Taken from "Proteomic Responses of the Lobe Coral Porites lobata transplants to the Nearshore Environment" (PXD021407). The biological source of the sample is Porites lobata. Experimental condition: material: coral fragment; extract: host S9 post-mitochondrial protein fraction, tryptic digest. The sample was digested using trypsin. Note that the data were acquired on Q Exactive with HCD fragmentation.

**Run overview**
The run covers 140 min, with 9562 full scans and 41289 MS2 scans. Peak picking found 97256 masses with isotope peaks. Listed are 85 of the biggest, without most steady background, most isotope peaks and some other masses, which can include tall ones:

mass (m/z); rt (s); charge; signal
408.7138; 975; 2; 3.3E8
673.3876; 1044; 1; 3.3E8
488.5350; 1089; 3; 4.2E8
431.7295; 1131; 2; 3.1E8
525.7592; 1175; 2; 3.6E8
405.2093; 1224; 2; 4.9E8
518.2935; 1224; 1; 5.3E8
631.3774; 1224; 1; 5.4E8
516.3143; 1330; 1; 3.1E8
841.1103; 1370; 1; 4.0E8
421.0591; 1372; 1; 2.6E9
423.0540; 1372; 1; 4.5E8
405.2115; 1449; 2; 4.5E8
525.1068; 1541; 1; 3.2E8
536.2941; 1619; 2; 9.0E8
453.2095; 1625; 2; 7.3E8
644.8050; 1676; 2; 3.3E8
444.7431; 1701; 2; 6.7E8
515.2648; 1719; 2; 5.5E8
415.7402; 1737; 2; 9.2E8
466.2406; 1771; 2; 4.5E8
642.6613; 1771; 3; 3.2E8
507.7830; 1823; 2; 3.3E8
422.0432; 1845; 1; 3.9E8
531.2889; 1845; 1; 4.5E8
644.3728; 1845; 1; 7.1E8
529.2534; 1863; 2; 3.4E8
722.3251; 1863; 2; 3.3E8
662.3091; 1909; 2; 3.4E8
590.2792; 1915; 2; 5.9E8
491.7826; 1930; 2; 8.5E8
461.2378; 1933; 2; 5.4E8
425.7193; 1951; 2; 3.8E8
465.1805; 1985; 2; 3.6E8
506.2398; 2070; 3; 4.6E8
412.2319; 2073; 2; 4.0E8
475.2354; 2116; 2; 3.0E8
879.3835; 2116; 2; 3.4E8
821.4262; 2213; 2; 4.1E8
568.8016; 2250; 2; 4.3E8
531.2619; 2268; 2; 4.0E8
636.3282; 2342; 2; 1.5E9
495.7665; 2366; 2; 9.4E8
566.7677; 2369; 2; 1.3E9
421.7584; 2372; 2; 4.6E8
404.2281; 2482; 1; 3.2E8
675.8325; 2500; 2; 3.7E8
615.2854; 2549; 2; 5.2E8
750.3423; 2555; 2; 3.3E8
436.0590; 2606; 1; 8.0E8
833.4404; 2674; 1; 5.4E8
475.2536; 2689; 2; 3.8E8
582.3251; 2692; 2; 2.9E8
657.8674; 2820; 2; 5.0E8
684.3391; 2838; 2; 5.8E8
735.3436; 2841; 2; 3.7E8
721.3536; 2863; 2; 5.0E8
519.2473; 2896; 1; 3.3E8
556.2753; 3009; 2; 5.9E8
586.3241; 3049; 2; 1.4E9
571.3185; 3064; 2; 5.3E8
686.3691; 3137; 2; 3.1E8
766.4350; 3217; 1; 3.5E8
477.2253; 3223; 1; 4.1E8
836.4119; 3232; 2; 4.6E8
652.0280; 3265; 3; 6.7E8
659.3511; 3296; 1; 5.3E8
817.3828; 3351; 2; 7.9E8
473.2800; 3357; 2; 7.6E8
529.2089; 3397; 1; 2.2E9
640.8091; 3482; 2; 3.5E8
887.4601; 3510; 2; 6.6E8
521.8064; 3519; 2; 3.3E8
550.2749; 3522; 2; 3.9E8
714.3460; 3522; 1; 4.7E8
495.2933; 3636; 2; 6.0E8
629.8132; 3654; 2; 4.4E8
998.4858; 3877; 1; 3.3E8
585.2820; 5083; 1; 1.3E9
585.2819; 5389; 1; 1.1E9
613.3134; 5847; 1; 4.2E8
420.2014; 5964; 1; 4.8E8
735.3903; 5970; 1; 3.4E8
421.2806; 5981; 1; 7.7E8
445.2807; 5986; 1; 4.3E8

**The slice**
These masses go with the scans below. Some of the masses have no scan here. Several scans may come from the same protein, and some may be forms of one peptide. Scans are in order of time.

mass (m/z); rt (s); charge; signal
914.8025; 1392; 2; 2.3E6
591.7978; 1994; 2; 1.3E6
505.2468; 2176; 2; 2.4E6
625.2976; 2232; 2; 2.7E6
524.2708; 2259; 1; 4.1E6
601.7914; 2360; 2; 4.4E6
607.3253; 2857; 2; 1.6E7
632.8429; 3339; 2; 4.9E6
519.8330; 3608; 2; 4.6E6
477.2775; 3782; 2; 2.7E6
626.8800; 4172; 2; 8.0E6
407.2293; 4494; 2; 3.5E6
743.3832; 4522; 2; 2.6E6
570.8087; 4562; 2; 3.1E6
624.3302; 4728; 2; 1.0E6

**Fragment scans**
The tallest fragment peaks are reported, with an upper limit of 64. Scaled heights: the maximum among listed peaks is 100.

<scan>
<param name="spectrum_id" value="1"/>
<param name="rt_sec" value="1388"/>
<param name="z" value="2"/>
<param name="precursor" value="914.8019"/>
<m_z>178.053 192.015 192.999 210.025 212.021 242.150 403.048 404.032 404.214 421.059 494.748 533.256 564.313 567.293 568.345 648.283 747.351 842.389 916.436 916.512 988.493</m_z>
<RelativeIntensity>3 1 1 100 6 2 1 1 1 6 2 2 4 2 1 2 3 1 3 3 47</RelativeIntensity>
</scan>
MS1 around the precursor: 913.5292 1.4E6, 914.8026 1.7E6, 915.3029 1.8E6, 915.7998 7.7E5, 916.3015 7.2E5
Assignment: no reliable match

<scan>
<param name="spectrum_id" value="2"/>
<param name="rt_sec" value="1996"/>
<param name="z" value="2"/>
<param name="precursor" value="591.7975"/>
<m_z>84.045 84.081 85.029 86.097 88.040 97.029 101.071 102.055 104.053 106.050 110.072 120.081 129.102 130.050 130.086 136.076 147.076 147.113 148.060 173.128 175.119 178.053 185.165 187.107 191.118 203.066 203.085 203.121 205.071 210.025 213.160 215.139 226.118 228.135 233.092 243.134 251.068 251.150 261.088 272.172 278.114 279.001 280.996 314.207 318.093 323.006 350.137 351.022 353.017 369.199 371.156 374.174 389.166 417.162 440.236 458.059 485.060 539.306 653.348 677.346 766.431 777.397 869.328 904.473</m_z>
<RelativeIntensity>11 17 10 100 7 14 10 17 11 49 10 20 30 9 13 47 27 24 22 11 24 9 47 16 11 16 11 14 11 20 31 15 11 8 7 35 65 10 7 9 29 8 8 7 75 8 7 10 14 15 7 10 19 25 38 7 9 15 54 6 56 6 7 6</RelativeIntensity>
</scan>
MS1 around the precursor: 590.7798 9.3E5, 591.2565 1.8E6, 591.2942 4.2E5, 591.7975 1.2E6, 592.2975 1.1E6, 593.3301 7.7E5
Assignment: SDDVINVAGHR (confidence 99%)
Ions assigned:
175.12: y1+
369.20: y3+
440.24: y4+
539.31: y5+
653.35: y6+
766.43: y7+
203.07: b2+
318.09: b3+
417.16: b4+
389.17: a4+
228.14: internal-VAG
86.10: Imm-L/I
88.04: Imm-D
110.07: Imm-H

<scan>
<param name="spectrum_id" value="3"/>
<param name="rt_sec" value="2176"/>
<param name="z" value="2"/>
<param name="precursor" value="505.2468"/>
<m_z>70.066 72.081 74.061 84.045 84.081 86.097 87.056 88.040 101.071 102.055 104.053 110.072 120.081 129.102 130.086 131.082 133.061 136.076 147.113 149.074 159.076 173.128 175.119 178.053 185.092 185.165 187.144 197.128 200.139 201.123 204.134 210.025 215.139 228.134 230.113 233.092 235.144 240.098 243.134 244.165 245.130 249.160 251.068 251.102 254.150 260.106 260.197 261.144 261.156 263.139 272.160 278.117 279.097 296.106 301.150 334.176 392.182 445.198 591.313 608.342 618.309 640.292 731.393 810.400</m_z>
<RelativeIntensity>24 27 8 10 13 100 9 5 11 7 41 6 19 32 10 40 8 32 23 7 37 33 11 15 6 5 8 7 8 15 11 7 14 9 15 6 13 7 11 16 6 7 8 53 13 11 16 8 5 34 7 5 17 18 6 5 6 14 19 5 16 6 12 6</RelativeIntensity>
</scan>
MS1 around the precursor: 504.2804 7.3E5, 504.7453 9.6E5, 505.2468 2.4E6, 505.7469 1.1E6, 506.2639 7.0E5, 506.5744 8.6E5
Assignment: DYLSAESPK (confidence 50%)
Ions assigned:
147.11: y1+
244.17: y2+
618.31: y6+
731.39: y7+
279.10: b2+
392.18: b3+
129.10: y1-H2O+
130.09: y1-NH3+
88.04: a1+
251.10: a2+
254.15: internal-LSA-H2O
272.16: internal-LSA
70.07: Imm-P
84.05: Imm-E-H2O
84.08: Imm-K-NH3
86.10: Imm-L/I
102.06: Imm-E
136.08: Imm-Y

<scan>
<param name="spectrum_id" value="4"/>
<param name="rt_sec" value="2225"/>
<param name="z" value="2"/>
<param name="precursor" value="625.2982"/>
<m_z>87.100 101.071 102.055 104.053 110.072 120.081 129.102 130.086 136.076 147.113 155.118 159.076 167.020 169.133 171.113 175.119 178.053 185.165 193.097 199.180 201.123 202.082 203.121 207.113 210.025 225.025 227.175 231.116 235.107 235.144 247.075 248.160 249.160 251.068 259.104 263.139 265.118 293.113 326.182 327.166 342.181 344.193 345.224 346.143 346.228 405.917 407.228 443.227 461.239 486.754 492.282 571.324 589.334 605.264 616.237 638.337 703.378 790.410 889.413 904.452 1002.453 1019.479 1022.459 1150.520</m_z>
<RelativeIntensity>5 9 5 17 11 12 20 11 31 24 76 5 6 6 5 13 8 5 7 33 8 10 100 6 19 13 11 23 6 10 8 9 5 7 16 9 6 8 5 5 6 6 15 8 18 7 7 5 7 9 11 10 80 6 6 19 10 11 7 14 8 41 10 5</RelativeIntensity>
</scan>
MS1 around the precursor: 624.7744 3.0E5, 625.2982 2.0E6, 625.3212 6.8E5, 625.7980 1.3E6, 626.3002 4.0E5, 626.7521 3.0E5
Assignment: VMDNSNPPFTK (confidence 99%)
Ions assigned:
147.11: y1+
248.16: y2+
492.28: y4+
589.33: y5+
703.38: y6+
790.41: y7+
904.45: y8+
1019.48: y9+
1150.52: y10+
231.12: b2+
346.14: b3+
129.10: y1-H2O+
130.09: y1-NH3+
571.32: y5-H2O+
203.12: a2+
202.08: internal-NS
247.08: internal-MD
342.18: internal-PPF
443.23: internal-PPFT
104.05: Imm-M
120.08: Imm-F

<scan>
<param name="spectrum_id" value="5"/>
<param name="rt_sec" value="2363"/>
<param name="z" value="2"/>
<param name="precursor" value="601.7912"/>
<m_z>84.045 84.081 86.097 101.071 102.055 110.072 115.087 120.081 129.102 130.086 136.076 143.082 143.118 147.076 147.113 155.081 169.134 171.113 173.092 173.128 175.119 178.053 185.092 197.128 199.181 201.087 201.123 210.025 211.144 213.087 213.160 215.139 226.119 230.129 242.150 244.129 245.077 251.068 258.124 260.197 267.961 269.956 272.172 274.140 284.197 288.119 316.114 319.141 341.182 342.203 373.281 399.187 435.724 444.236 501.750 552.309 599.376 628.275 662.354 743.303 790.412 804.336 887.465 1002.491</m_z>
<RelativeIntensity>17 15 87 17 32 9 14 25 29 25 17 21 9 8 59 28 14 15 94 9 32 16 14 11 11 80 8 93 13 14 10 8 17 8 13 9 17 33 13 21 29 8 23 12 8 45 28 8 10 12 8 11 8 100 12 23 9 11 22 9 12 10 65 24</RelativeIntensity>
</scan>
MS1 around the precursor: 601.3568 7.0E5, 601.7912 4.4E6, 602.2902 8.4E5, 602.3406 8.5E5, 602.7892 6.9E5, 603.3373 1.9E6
Assignment: AEDPQC[+57.0215]ELIK (confidence 99%)
Ions assigned:
147.11: y1+
260.20: y2+
373.28: y3+
662.35: y5+
790.41: y6+
887.47: y7+
444.24: y7++
1002.49: y8+
501.75: y8++
201.09: b2+
316.11: b3+
129.10: y1-H2O+
130.09: y1-NH3+
435.72: y7-NH3++
173.09: a2+
288.12: a3+
185.09: internal-DP-CO
213.09: internal-DP
226.12: internal-PQ
245.08: internal-ED
628.28: internal-PQC[+57.0215]EL
84.05: Imm-E-H2O
84.08: Imm-K-NH3
86.10: Imm-L/I
101.07: Imm-Q
102.06: Imm-E

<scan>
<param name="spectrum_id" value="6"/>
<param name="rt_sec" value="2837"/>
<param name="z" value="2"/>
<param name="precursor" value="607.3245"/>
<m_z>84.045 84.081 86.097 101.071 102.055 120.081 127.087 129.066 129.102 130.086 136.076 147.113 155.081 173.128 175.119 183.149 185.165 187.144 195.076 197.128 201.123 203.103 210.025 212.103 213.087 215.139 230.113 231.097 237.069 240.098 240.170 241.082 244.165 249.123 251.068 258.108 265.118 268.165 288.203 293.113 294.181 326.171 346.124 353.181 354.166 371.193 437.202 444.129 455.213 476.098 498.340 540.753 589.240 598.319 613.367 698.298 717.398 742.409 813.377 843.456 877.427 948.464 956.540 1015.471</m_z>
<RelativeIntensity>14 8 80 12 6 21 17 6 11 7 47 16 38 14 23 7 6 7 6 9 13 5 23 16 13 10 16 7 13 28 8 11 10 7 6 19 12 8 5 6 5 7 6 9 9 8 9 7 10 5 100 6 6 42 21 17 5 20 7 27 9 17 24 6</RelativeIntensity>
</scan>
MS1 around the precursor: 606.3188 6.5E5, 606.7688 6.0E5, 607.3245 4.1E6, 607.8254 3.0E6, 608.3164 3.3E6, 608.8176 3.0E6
Assignment: QELTEDPIIR (confidence 99%)
Ions assigned:
175.12: y1+
288.20: y2+
498.34: y4+
613.37: y5+
742.41: y6+
843.46: y7+
956.54: y8+
258.11: b2+
371.19: b3+
240.10: b2-H2O+
241.08: b2-NH3+
353.18: b3-H2O+
354.17: b3-NH3+
455.21: b4-NH3+
698.30: b6-H2O+
101.07: a1+
230.11: a2+
598.32: p-H2O++
187.14: internal-LT-CO
197.13: internal-LT-H2O
203.10: internal-TE-CO
213.09: internal-DP
215.14: internal-LT
231.10: internal-TE
326.17: internal-DPI
346.12: internal-TED
84.05: Imm-E-H2O
86.10: Imm-L/I
102.06: Imm-E

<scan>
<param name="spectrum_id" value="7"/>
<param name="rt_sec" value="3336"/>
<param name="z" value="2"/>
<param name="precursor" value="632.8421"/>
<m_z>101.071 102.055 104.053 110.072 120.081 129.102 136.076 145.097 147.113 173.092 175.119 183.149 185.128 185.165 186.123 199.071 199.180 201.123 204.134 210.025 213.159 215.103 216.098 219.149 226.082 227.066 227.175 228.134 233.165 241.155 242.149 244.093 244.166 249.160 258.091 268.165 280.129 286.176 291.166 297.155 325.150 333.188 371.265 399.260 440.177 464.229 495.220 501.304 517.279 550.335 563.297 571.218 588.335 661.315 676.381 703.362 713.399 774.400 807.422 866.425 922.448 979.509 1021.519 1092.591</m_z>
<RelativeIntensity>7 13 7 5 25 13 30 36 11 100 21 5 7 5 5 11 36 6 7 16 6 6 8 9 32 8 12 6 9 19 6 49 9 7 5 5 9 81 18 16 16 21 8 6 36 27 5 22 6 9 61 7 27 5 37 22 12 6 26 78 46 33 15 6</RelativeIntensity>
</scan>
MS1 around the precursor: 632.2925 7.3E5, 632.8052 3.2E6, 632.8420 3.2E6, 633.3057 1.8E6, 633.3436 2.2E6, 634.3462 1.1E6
Assignment: TALIYDSPLSGK (confidence 99%)
Ions assigned:
147.11: y1+
204.13: y2+
291.17: y3+
501.30: y5+
588.34: y6+
703.36: y7+
866.43: y8+
979.51: y9+
1092.59: y10+
173.09: b2+
286.18: b3+
399.26: b4+
129.10: y1-H2O+
186.12: y2-H2O+
268.17: b3-H2O+
145.10: a2+
371.27: a4+
136.08: Imm-Y

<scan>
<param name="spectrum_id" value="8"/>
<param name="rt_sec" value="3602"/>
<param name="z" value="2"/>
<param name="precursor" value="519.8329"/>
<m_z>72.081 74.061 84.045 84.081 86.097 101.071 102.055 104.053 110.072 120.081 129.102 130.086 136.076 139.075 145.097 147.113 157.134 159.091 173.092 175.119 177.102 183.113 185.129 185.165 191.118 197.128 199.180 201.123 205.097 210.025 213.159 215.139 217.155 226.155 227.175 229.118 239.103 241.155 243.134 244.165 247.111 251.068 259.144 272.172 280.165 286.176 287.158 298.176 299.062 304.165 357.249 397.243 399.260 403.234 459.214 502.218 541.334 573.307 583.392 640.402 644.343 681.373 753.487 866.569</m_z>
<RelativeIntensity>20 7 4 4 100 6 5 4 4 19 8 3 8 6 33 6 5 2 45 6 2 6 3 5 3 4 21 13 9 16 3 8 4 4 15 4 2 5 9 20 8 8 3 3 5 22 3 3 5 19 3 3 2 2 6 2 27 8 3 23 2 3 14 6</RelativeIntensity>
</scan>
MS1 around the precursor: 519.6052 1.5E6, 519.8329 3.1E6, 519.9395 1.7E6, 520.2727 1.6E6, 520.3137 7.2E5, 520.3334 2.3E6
Assignment: TALIVPSLPK (confidence 99%)
Ions assigned:
147.11: y1+
244.17: y2+
357.25: y3+
541.33: y5+
640.40: y6+
753.49: y7+
866.57: y8+
173.09: b2+
286.18: b3+
399.26: b4+
129.10: y1-H2O+
130.09: y1-NH3+
226.16: y2-H2O+
74.06: a1+
145.10: a2+
157.13: internal-AL-CO
183.11: internal-SL-H2O
185.13: internal-AL
185.17: internal-IV-CO
197.13: internal-VP
199.18: internal-LI-CO
201.12: internal-SL
213.16: internal-IV
227.18: internal-LI
280.17: internal-PSL-H2O
298.18: internal-PSL
397.24: internal-IVPS
72.08: Imm-V
84.08: Imm-K-NH3
86.10: Imm-L/I

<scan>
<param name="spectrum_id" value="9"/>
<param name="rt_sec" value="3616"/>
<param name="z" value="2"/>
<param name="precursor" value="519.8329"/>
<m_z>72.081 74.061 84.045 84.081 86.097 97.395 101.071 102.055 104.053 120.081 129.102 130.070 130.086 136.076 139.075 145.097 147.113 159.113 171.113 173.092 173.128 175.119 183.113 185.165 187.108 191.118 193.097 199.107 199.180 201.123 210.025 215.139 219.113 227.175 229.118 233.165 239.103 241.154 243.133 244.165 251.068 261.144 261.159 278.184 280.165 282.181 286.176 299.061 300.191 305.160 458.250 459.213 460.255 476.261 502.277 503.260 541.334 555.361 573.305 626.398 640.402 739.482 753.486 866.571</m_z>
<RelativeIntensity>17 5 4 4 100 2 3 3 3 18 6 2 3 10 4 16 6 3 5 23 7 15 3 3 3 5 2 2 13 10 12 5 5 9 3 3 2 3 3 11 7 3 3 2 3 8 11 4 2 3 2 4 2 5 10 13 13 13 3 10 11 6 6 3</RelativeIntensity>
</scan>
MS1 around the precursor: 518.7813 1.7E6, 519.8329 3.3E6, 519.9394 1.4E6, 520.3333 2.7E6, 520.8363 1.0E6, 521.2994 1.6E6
Same precursor as scan 8 and at about the same time. Shared peaks include that scan's b2+, b3+, y1+, y2+, y5+, y6+, y7+ and y8+.
Assignment: TALIVPSLPK (confidence 99%)
Ions assigned:
147.11: y1+
244.17: y2+
541.33: y5+
640.40: y6+
753.49: y7+
866.57: y8+
173.09: b2+
286.18: b3+
129.10: y1-H2O+
130.09: y1-NH3+
74.06: a1+
145.10: a2+
173.13: internal-SL-CO
183.11: internal-SL-H2O
199.18: internal-LI-CO
201.12: internal-SL
227.18: internal-LI
72.08: Imm-V
84.08: Imm-K-NH3
86.10: Imm-L/I

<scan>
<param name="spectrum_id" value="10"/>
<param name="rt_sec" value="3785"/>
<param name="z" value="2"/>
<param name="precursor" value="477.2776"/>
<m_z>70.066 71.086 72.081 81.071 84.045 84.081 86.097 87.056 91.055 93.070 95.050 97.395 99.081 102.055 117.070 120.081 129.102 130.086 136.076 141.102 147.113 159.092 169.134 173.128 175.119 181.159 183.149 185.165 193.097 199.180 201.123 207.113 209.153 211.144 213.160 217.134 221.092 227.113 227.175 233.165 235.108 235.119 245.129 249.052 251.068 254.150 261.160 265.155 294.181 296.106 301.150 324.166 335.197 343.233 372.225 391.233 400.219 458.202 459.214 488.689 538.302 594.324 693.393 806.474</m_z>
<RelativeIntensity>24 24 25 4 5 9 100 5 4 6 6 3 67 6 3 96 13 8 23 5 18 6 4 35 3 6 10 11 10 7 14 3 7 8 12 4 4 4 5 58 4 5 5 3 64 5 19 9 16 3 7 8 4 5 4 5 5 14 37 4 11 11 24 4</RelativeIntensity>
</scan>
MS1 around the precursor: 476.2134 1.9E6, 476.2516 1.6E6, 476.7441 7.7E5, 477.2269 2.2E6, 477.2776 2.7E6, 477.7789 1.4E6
Assignment: FLVSNVFK (confidence 99%)
Ions assigned:
147.11: y1+
294.18: y2+
254.15: y4++
594.32: y5+
693.39: y6+
806.47: y7+
261.16: b2+
129.10: y1-H2O+
130.09: y1-NH3+
233.17: a2+
185.17: internal-LV-CO
213.16: internal-LV
301.15: internal-VSN
400.22: internal-VSNV
72.08: Imm-V
84.08: Imm-K-NH3
86.10: Imm-L/I
87.06: Imm-N
120.08: Imm-F

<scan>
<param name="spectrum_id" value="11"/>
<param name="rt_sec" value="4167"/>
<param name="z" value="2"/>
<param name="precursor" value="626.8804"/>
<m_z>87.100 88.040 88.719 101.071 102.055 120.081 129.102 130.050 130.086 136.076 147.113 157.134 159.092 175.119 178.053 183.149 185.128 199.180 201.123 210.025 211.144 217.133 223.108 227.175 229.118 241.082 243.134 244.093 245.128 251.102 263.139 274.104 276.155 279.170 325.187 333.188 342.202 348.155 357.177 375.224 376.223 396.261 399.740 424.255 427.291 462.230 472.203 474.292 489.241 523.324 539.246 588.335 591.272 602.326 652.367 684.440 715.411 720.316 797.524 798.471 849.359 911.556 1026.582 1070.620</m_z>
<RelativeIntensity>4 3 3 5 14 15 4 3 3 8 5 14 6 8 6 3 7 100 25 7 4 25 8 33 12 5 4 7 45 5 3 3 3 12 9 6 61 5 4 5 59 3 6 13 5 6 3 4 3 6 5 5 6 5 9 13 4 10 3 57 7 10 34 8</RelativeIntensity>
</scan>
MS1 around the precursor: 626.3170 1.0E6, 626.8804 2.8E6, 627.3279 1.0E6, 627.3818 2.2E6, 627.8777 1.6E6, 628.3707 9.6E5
Assignment: LIDLPLNVVEK (confidence 99%)
Ions assigned:
147.11: y1+
276.16: y2+
375.22: y3+
474.29: y4+
588.34: y5+
798.47: y7+
399.74: y7++
911.56: y8+
1026.58: y9+
227.18: b2+
342.20: b3+
129.10: y1-H2O+
130.09: y1-NH3+
199.18: a2+
183.15: internal-LP-CO
201.12: internal-ID-CO
211.14: internal-LP
229.12: internal-ID
325.19: internal-PLN
424.26: internal-PLNV
523.32: internal-PLNVV
652.37: internal-PLNVVE
88.04: Imm-D
102.06: Imm-E

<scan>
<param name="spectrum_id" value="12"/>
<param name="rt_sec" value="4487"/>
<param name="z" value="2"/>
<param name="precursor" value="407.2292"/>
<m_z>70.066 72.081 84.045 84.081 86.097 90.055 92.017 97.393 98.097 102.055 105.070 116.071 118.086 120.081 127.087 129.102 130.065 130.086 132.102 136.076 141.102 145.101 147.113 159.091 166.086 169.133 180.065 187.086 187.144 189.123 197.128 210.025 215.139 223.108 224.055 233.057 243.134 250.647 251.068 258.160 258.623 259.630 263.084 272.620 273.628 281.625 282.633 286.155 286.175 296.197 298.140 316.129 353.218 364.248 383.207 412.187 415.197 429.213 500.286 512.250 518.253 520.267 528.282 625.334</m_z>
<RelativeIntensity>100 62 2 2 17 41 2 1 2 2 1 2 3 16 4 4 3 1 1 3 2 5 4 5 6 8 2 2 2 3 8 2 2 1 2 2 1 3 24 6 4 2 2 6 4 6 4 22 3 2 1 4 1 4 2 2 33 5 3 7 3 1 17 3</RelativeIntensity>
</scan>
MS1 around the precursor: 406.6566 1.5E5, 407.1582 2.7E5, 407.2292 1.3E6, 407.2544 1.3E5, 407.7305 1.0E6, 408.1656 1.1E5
Assignment: none found

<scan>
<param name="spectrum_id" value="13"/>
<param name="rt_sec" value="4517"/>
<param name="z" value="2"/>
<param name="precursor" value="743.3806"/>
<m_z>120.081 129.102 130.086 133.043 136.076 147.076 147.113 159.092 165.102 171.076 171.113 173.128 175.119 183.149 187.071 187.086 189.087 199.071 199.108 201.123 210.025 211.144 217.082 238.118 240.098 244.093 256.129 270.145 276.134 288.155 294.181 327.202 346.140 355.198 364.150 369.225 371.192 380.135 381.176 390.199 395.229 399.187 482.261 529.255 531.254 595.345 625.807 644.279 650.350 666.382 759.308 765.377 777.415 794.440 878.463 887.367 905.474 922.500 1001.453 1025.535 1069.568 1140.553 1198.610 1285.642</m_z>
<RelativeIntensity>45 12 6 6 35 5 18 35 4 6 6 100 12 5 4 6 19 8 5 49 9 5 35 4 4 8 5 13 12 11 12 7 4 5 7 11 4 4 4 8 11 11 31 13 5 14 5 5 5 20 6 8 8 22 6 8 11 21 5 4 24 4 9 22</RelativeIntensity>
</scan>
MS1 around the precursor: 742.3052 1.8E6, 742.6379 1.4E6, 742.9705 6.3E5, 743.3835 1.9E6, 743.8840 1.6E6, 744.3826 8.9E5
Assignment: SLSEFQQALSTFK (confidence 99%)
Ions assigned:
147.11: y1+
294.18: y2+
395.23: y3+
482.26: y4+
595.35: y5+
666.38: y6+
794.44: y7+
922.50: y8+
1069.57: y9+
1198.61: y10+
1285.64: y11+
201.12: b2+
288.16: b3+
129.10: y1-H2O+
130.09: y1-NH3+
777.42: y7-NH3+
905.47: y8-NH3+
270.15: b3-H2O+
399.19: b4-H2O+
173.13: a2+
171.08: internal-ST-H2O
189.09: internal-ST
276.13: internal-FQ
346.14: internal-SEF-H2O
364.15: internal-SEF
120.08: Imm-F
Likely also present: SEQDFIDFLNEK [z=2] - b2+ 217.08, y3+ 390.20, y5+ 650.35, y6+ 765.38, y7+ 878.46, y8+ 1025.54, y9+ 1140.55

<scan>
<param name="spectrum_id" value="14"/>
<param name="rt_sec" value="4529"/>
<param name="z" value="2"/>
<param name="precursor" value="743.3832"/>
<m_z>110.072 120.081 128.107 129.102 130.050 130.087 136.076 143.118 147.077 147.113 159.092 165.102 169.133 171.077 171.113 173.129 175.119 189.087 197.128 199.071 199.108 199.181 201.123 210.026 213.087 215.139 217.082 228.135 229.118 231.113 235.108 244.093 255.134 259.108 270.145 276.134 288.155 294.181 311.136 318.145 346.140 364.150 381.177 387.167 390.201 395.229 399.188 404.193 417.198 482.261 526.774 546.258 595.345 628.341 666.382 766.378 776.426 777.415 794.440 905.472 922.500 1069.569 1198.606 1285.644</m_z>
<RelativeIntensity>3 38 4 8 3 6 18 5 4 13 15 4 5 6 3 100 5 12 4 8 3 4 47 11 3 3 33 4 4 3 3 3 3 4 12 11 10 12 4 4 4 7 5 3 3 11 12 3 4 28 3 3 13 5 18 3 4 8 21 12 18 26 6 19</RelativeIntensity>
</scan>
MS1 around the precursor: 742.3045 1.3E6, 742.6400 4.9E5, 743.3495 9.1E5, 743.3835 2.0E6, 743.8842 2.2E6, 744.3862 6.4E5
Same precursor as scan 13 and at about the same time. Recurring here: scan 13's y4+, y5+, y6+, y7+, y8+, y9+, y10+ and y11+.
Assignment: SLSEFQQALSTFK (confidence 99%)
Ions assigned:
147.11: y1+
294.18: y2+
395.23: y3+
482.26: y4+
595.35: y5+
666.38: y6+
794.44: y7+
922.50: y8+
1069.57: y9+
1198.61: y10+
1285.64: y11+
201.12: b2+
288.16: b3+
417.20: b4+
129.10: y1-H2O+
130.09: y1-NH3+
776.43: y7-H2O+
777.42: y7-NH3+
905.47: y8-NH3+
526.77: y9-NH3++
270.15: b3-H2O+
399.19: b4-H2O+
546.26: b5-H2O+
173.13: a2+
171.08: internal-ST-H2O
189.09: internal-ST
199.07: internal-SE-H2O
217.08: internal-SE
276.13: internal-FQ
346.14: internal-SEF-H2O
364.15: internal-SEF
404.19: internal-FQQ
120.08: Imm-F

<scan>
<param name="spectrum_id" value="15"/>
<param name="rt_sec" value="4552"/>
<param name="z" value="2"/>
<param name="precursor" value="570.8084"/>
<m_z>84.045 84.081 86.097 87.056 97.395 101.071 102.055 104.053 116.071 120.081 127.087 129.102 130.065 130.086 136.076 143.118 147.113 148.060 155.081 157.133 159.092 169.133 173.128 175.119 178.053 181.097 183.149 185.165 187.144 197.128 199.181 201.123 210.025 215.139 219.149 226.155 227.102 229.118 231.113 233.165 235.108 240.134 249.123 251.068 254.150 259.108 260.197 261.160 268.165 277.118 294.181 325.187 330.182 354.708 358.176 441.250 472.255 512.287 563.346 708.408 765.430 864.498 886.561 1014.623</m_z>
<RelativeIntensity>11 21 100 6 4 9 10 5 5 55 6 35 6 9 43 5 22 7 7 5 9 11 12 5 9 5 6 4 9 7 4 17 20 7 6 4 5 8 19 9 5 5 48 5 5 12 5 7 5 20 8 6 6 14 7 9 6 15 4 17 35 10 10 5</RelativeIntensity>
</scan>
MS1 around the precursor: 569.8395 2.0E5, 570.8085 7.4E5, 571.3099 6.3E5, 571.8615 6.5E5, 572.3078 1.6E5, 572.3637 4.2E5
Assignment: EFVGPVAFFK (confidence 99%)
Ions assigned:
147.11: y1+
294.18: y2+
441.25: y3+
512.29: y4+
708.41: y6+
354.71: y6++
765.43: y7+
864.50: y8+
277.12: b2+
129.10: y1-H2O+
130.09: y1-NH3+
259.11: b2-H2O+
358.18: b3-H2O+
102.06: a1+
249.12: a2+
254.15: internal-VGP
268.17: internal-PVA
325.19: internal-GPVA
84.05: Imm-E-H2O
84.08: Imm-K-NH3
120.08: Imm-F

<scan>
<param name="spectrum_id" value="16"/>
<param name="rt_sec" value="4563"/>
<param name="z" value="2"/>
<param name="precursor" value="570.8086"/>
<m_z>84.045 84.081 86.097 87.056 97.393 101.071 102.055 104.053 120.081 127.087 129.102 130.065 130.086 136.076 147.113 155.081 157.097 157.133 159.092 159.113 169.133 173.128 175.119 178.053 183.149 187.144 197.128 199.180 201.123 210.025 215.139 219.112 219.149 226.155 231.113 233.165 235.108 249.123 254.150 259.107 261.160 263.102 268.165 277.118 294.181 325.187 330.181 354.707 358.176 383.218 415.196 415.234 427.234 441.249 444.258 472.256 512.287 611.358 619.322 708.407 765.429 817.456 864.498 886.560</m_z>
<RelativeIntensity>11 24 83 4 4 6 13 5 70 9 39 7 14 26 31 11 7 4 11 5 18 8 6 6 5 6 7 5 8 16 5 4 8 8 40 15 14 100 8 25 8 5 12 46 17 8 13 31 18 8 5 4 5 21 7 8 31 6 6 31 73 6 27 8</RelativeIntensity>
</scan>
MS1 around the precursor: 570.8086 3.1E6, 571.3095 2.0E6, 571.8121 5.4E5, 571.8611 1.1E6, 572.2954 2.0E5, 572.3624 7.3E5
The same precursor as scan 15 and at about the same time. Recurring here: scan 15's y1+, y2+, y3+, y4+, y6+, y6++, y7+ and y8+.
Assignment: EFVGPVAFFK (confidence 99%)
Ions assigned:
147.11: y1+
294.18: y2+
441.25: y3+
512.29: y4+
611.36: y5+
708.41: y6+
354.71: y6++
765.43: y7+
383.22: y7++
864.50: y8+
277.12: b2+
129.10: y1-H2O+
130.09: y1-NH3+
259.11: b2-H2O+
358.18: b3-H2O+
415.20: b4-H2O+
102.06: a1+
249.12: a2+
127.09: internal-GP-CO
155.08: internal-GP
157.10: internal-VG
169.13: internal-PV-CO
197.13: internal-PV
219.11: internal-AF
254.15: internal-VGP
268.17: internal-PVA
325.19: internal-GPVA
415.23: internal-PVAF
84.05: Imm-E-H2O
84.08: Imm-K-NH3
120.08: Imm-F

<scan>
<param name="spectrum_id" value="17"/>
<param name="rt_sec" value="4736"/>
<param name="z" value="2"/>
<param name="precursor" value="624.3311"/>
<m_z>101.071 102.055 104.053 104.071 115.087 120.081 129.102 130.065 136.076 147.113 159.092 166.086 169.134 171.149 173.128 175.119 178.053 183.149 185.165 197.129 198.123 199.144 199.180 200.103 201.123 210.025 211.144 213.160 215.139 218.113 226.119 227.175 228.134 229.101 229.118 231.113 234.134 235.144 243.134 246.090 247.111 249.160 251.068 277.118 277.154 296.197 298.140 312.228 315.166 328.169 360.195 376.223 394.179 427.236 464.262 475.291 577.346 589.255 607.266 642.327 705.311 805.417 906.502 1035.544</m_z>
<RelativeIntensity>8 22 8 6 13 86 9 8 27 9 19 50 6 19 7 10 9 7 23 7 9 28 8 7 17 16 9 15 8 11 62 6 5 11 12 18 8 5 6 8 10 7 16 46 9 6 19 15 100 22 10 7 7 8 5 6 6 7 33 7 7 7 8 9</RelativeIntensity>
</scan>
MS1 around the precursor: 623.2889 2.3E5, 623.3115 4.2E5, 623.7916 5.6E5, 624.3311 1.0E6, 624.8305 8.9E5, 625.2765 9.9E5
Assignment: VVIYMPMVPQA (confidence 99%)
Ions assigned:
218.11: y2+
315.17: y3+
642.33: y6+
199.14: b2+
312.23: b3+
475.29: b4+
200.10: y2-H2O+
298.14: y3-NH3+
171.15: a2+
328.17: internal-PMV
376.22: internal-VIY
101.07: Imm-Q
104.05: Imm-M
136.08: Imm-Y

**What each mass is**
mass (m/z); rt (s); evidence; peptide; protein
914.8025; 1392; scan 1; not assigned; -
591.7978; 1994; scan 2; SDDVINVAGHR; Acyl-CoA synthetase short-chain family member 3, mitochondrial (A0ABN8P410)
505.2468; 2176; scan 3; DYLSAESPK (only a guess); RGS domain-containing protein (A0ABN8QGW2), if the peptide is right
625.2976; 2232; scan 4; VMDNSNPPFTK; Acyl-CoA synthetase short-chain family member 3, mitochondrial (A0ABN8P410)
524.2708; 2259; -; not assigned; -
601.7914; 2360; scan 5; AEDPQC[+57.0215]ELIK; Acyl-CoA synthetase short-chain family member 3, mitochondrial (A0ABN8P410)
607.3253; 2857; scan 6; QELTEDPIIR; PCI domain-containing protein (A0ABN8R9Z8)
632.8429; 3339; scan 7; TALIYDSPLSGK; Acyl-CoA synthetase short-chain family member 3, mitochondrial (A0ABN8P410)
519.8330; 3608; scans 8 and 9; TALIVPSLPK; Acyl-CoA synthetase short-chain family member 3, mitochondrial (A0ABN8P410)
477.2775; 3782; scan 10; FLVSNVFK; RGS domain-containing protein (A0ABN8QGW2)
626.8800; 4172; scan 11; LIDLPLNVVEK; PCI domain-containing protein (A0ABN8R9Z8)
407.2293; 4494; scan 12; not assigned; -
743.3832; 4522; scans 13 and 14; SLSEFQQALSTFK; PCI domain-containing protein (A0ABN8R9Z8)
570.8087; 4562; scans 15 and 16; EFVGPVAFFK; Acyl-CoA synthetase short-chain family member 3, mitochondrial (A0ABN8P410)
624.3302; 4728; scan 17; VVIYMPMVPQA; Acyl-CoA synthetase short-chain family member 3, mitochondrial (A0ABN8P410)

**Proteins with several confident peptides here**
- Scans 2, 4, 5, 7, 8, 9, 15, 16 and 17: 7 peptides of Acyl-CoA synthetase short-chain family member 3, mitochondrial (PLOB_00035979, A0ABN8P410). These scans cover residues 103-113, 139-150, 181-191, 411-420, 564-574 and 634-653 of its 704 residues.
- Scans 6, 11, 13 and 14: 3 peptides of PCI domain-containing protein (PLOB_00018009, A0ABN8R9Z8). These scans cover residues 293-315 and 348-358 of its 417 residues.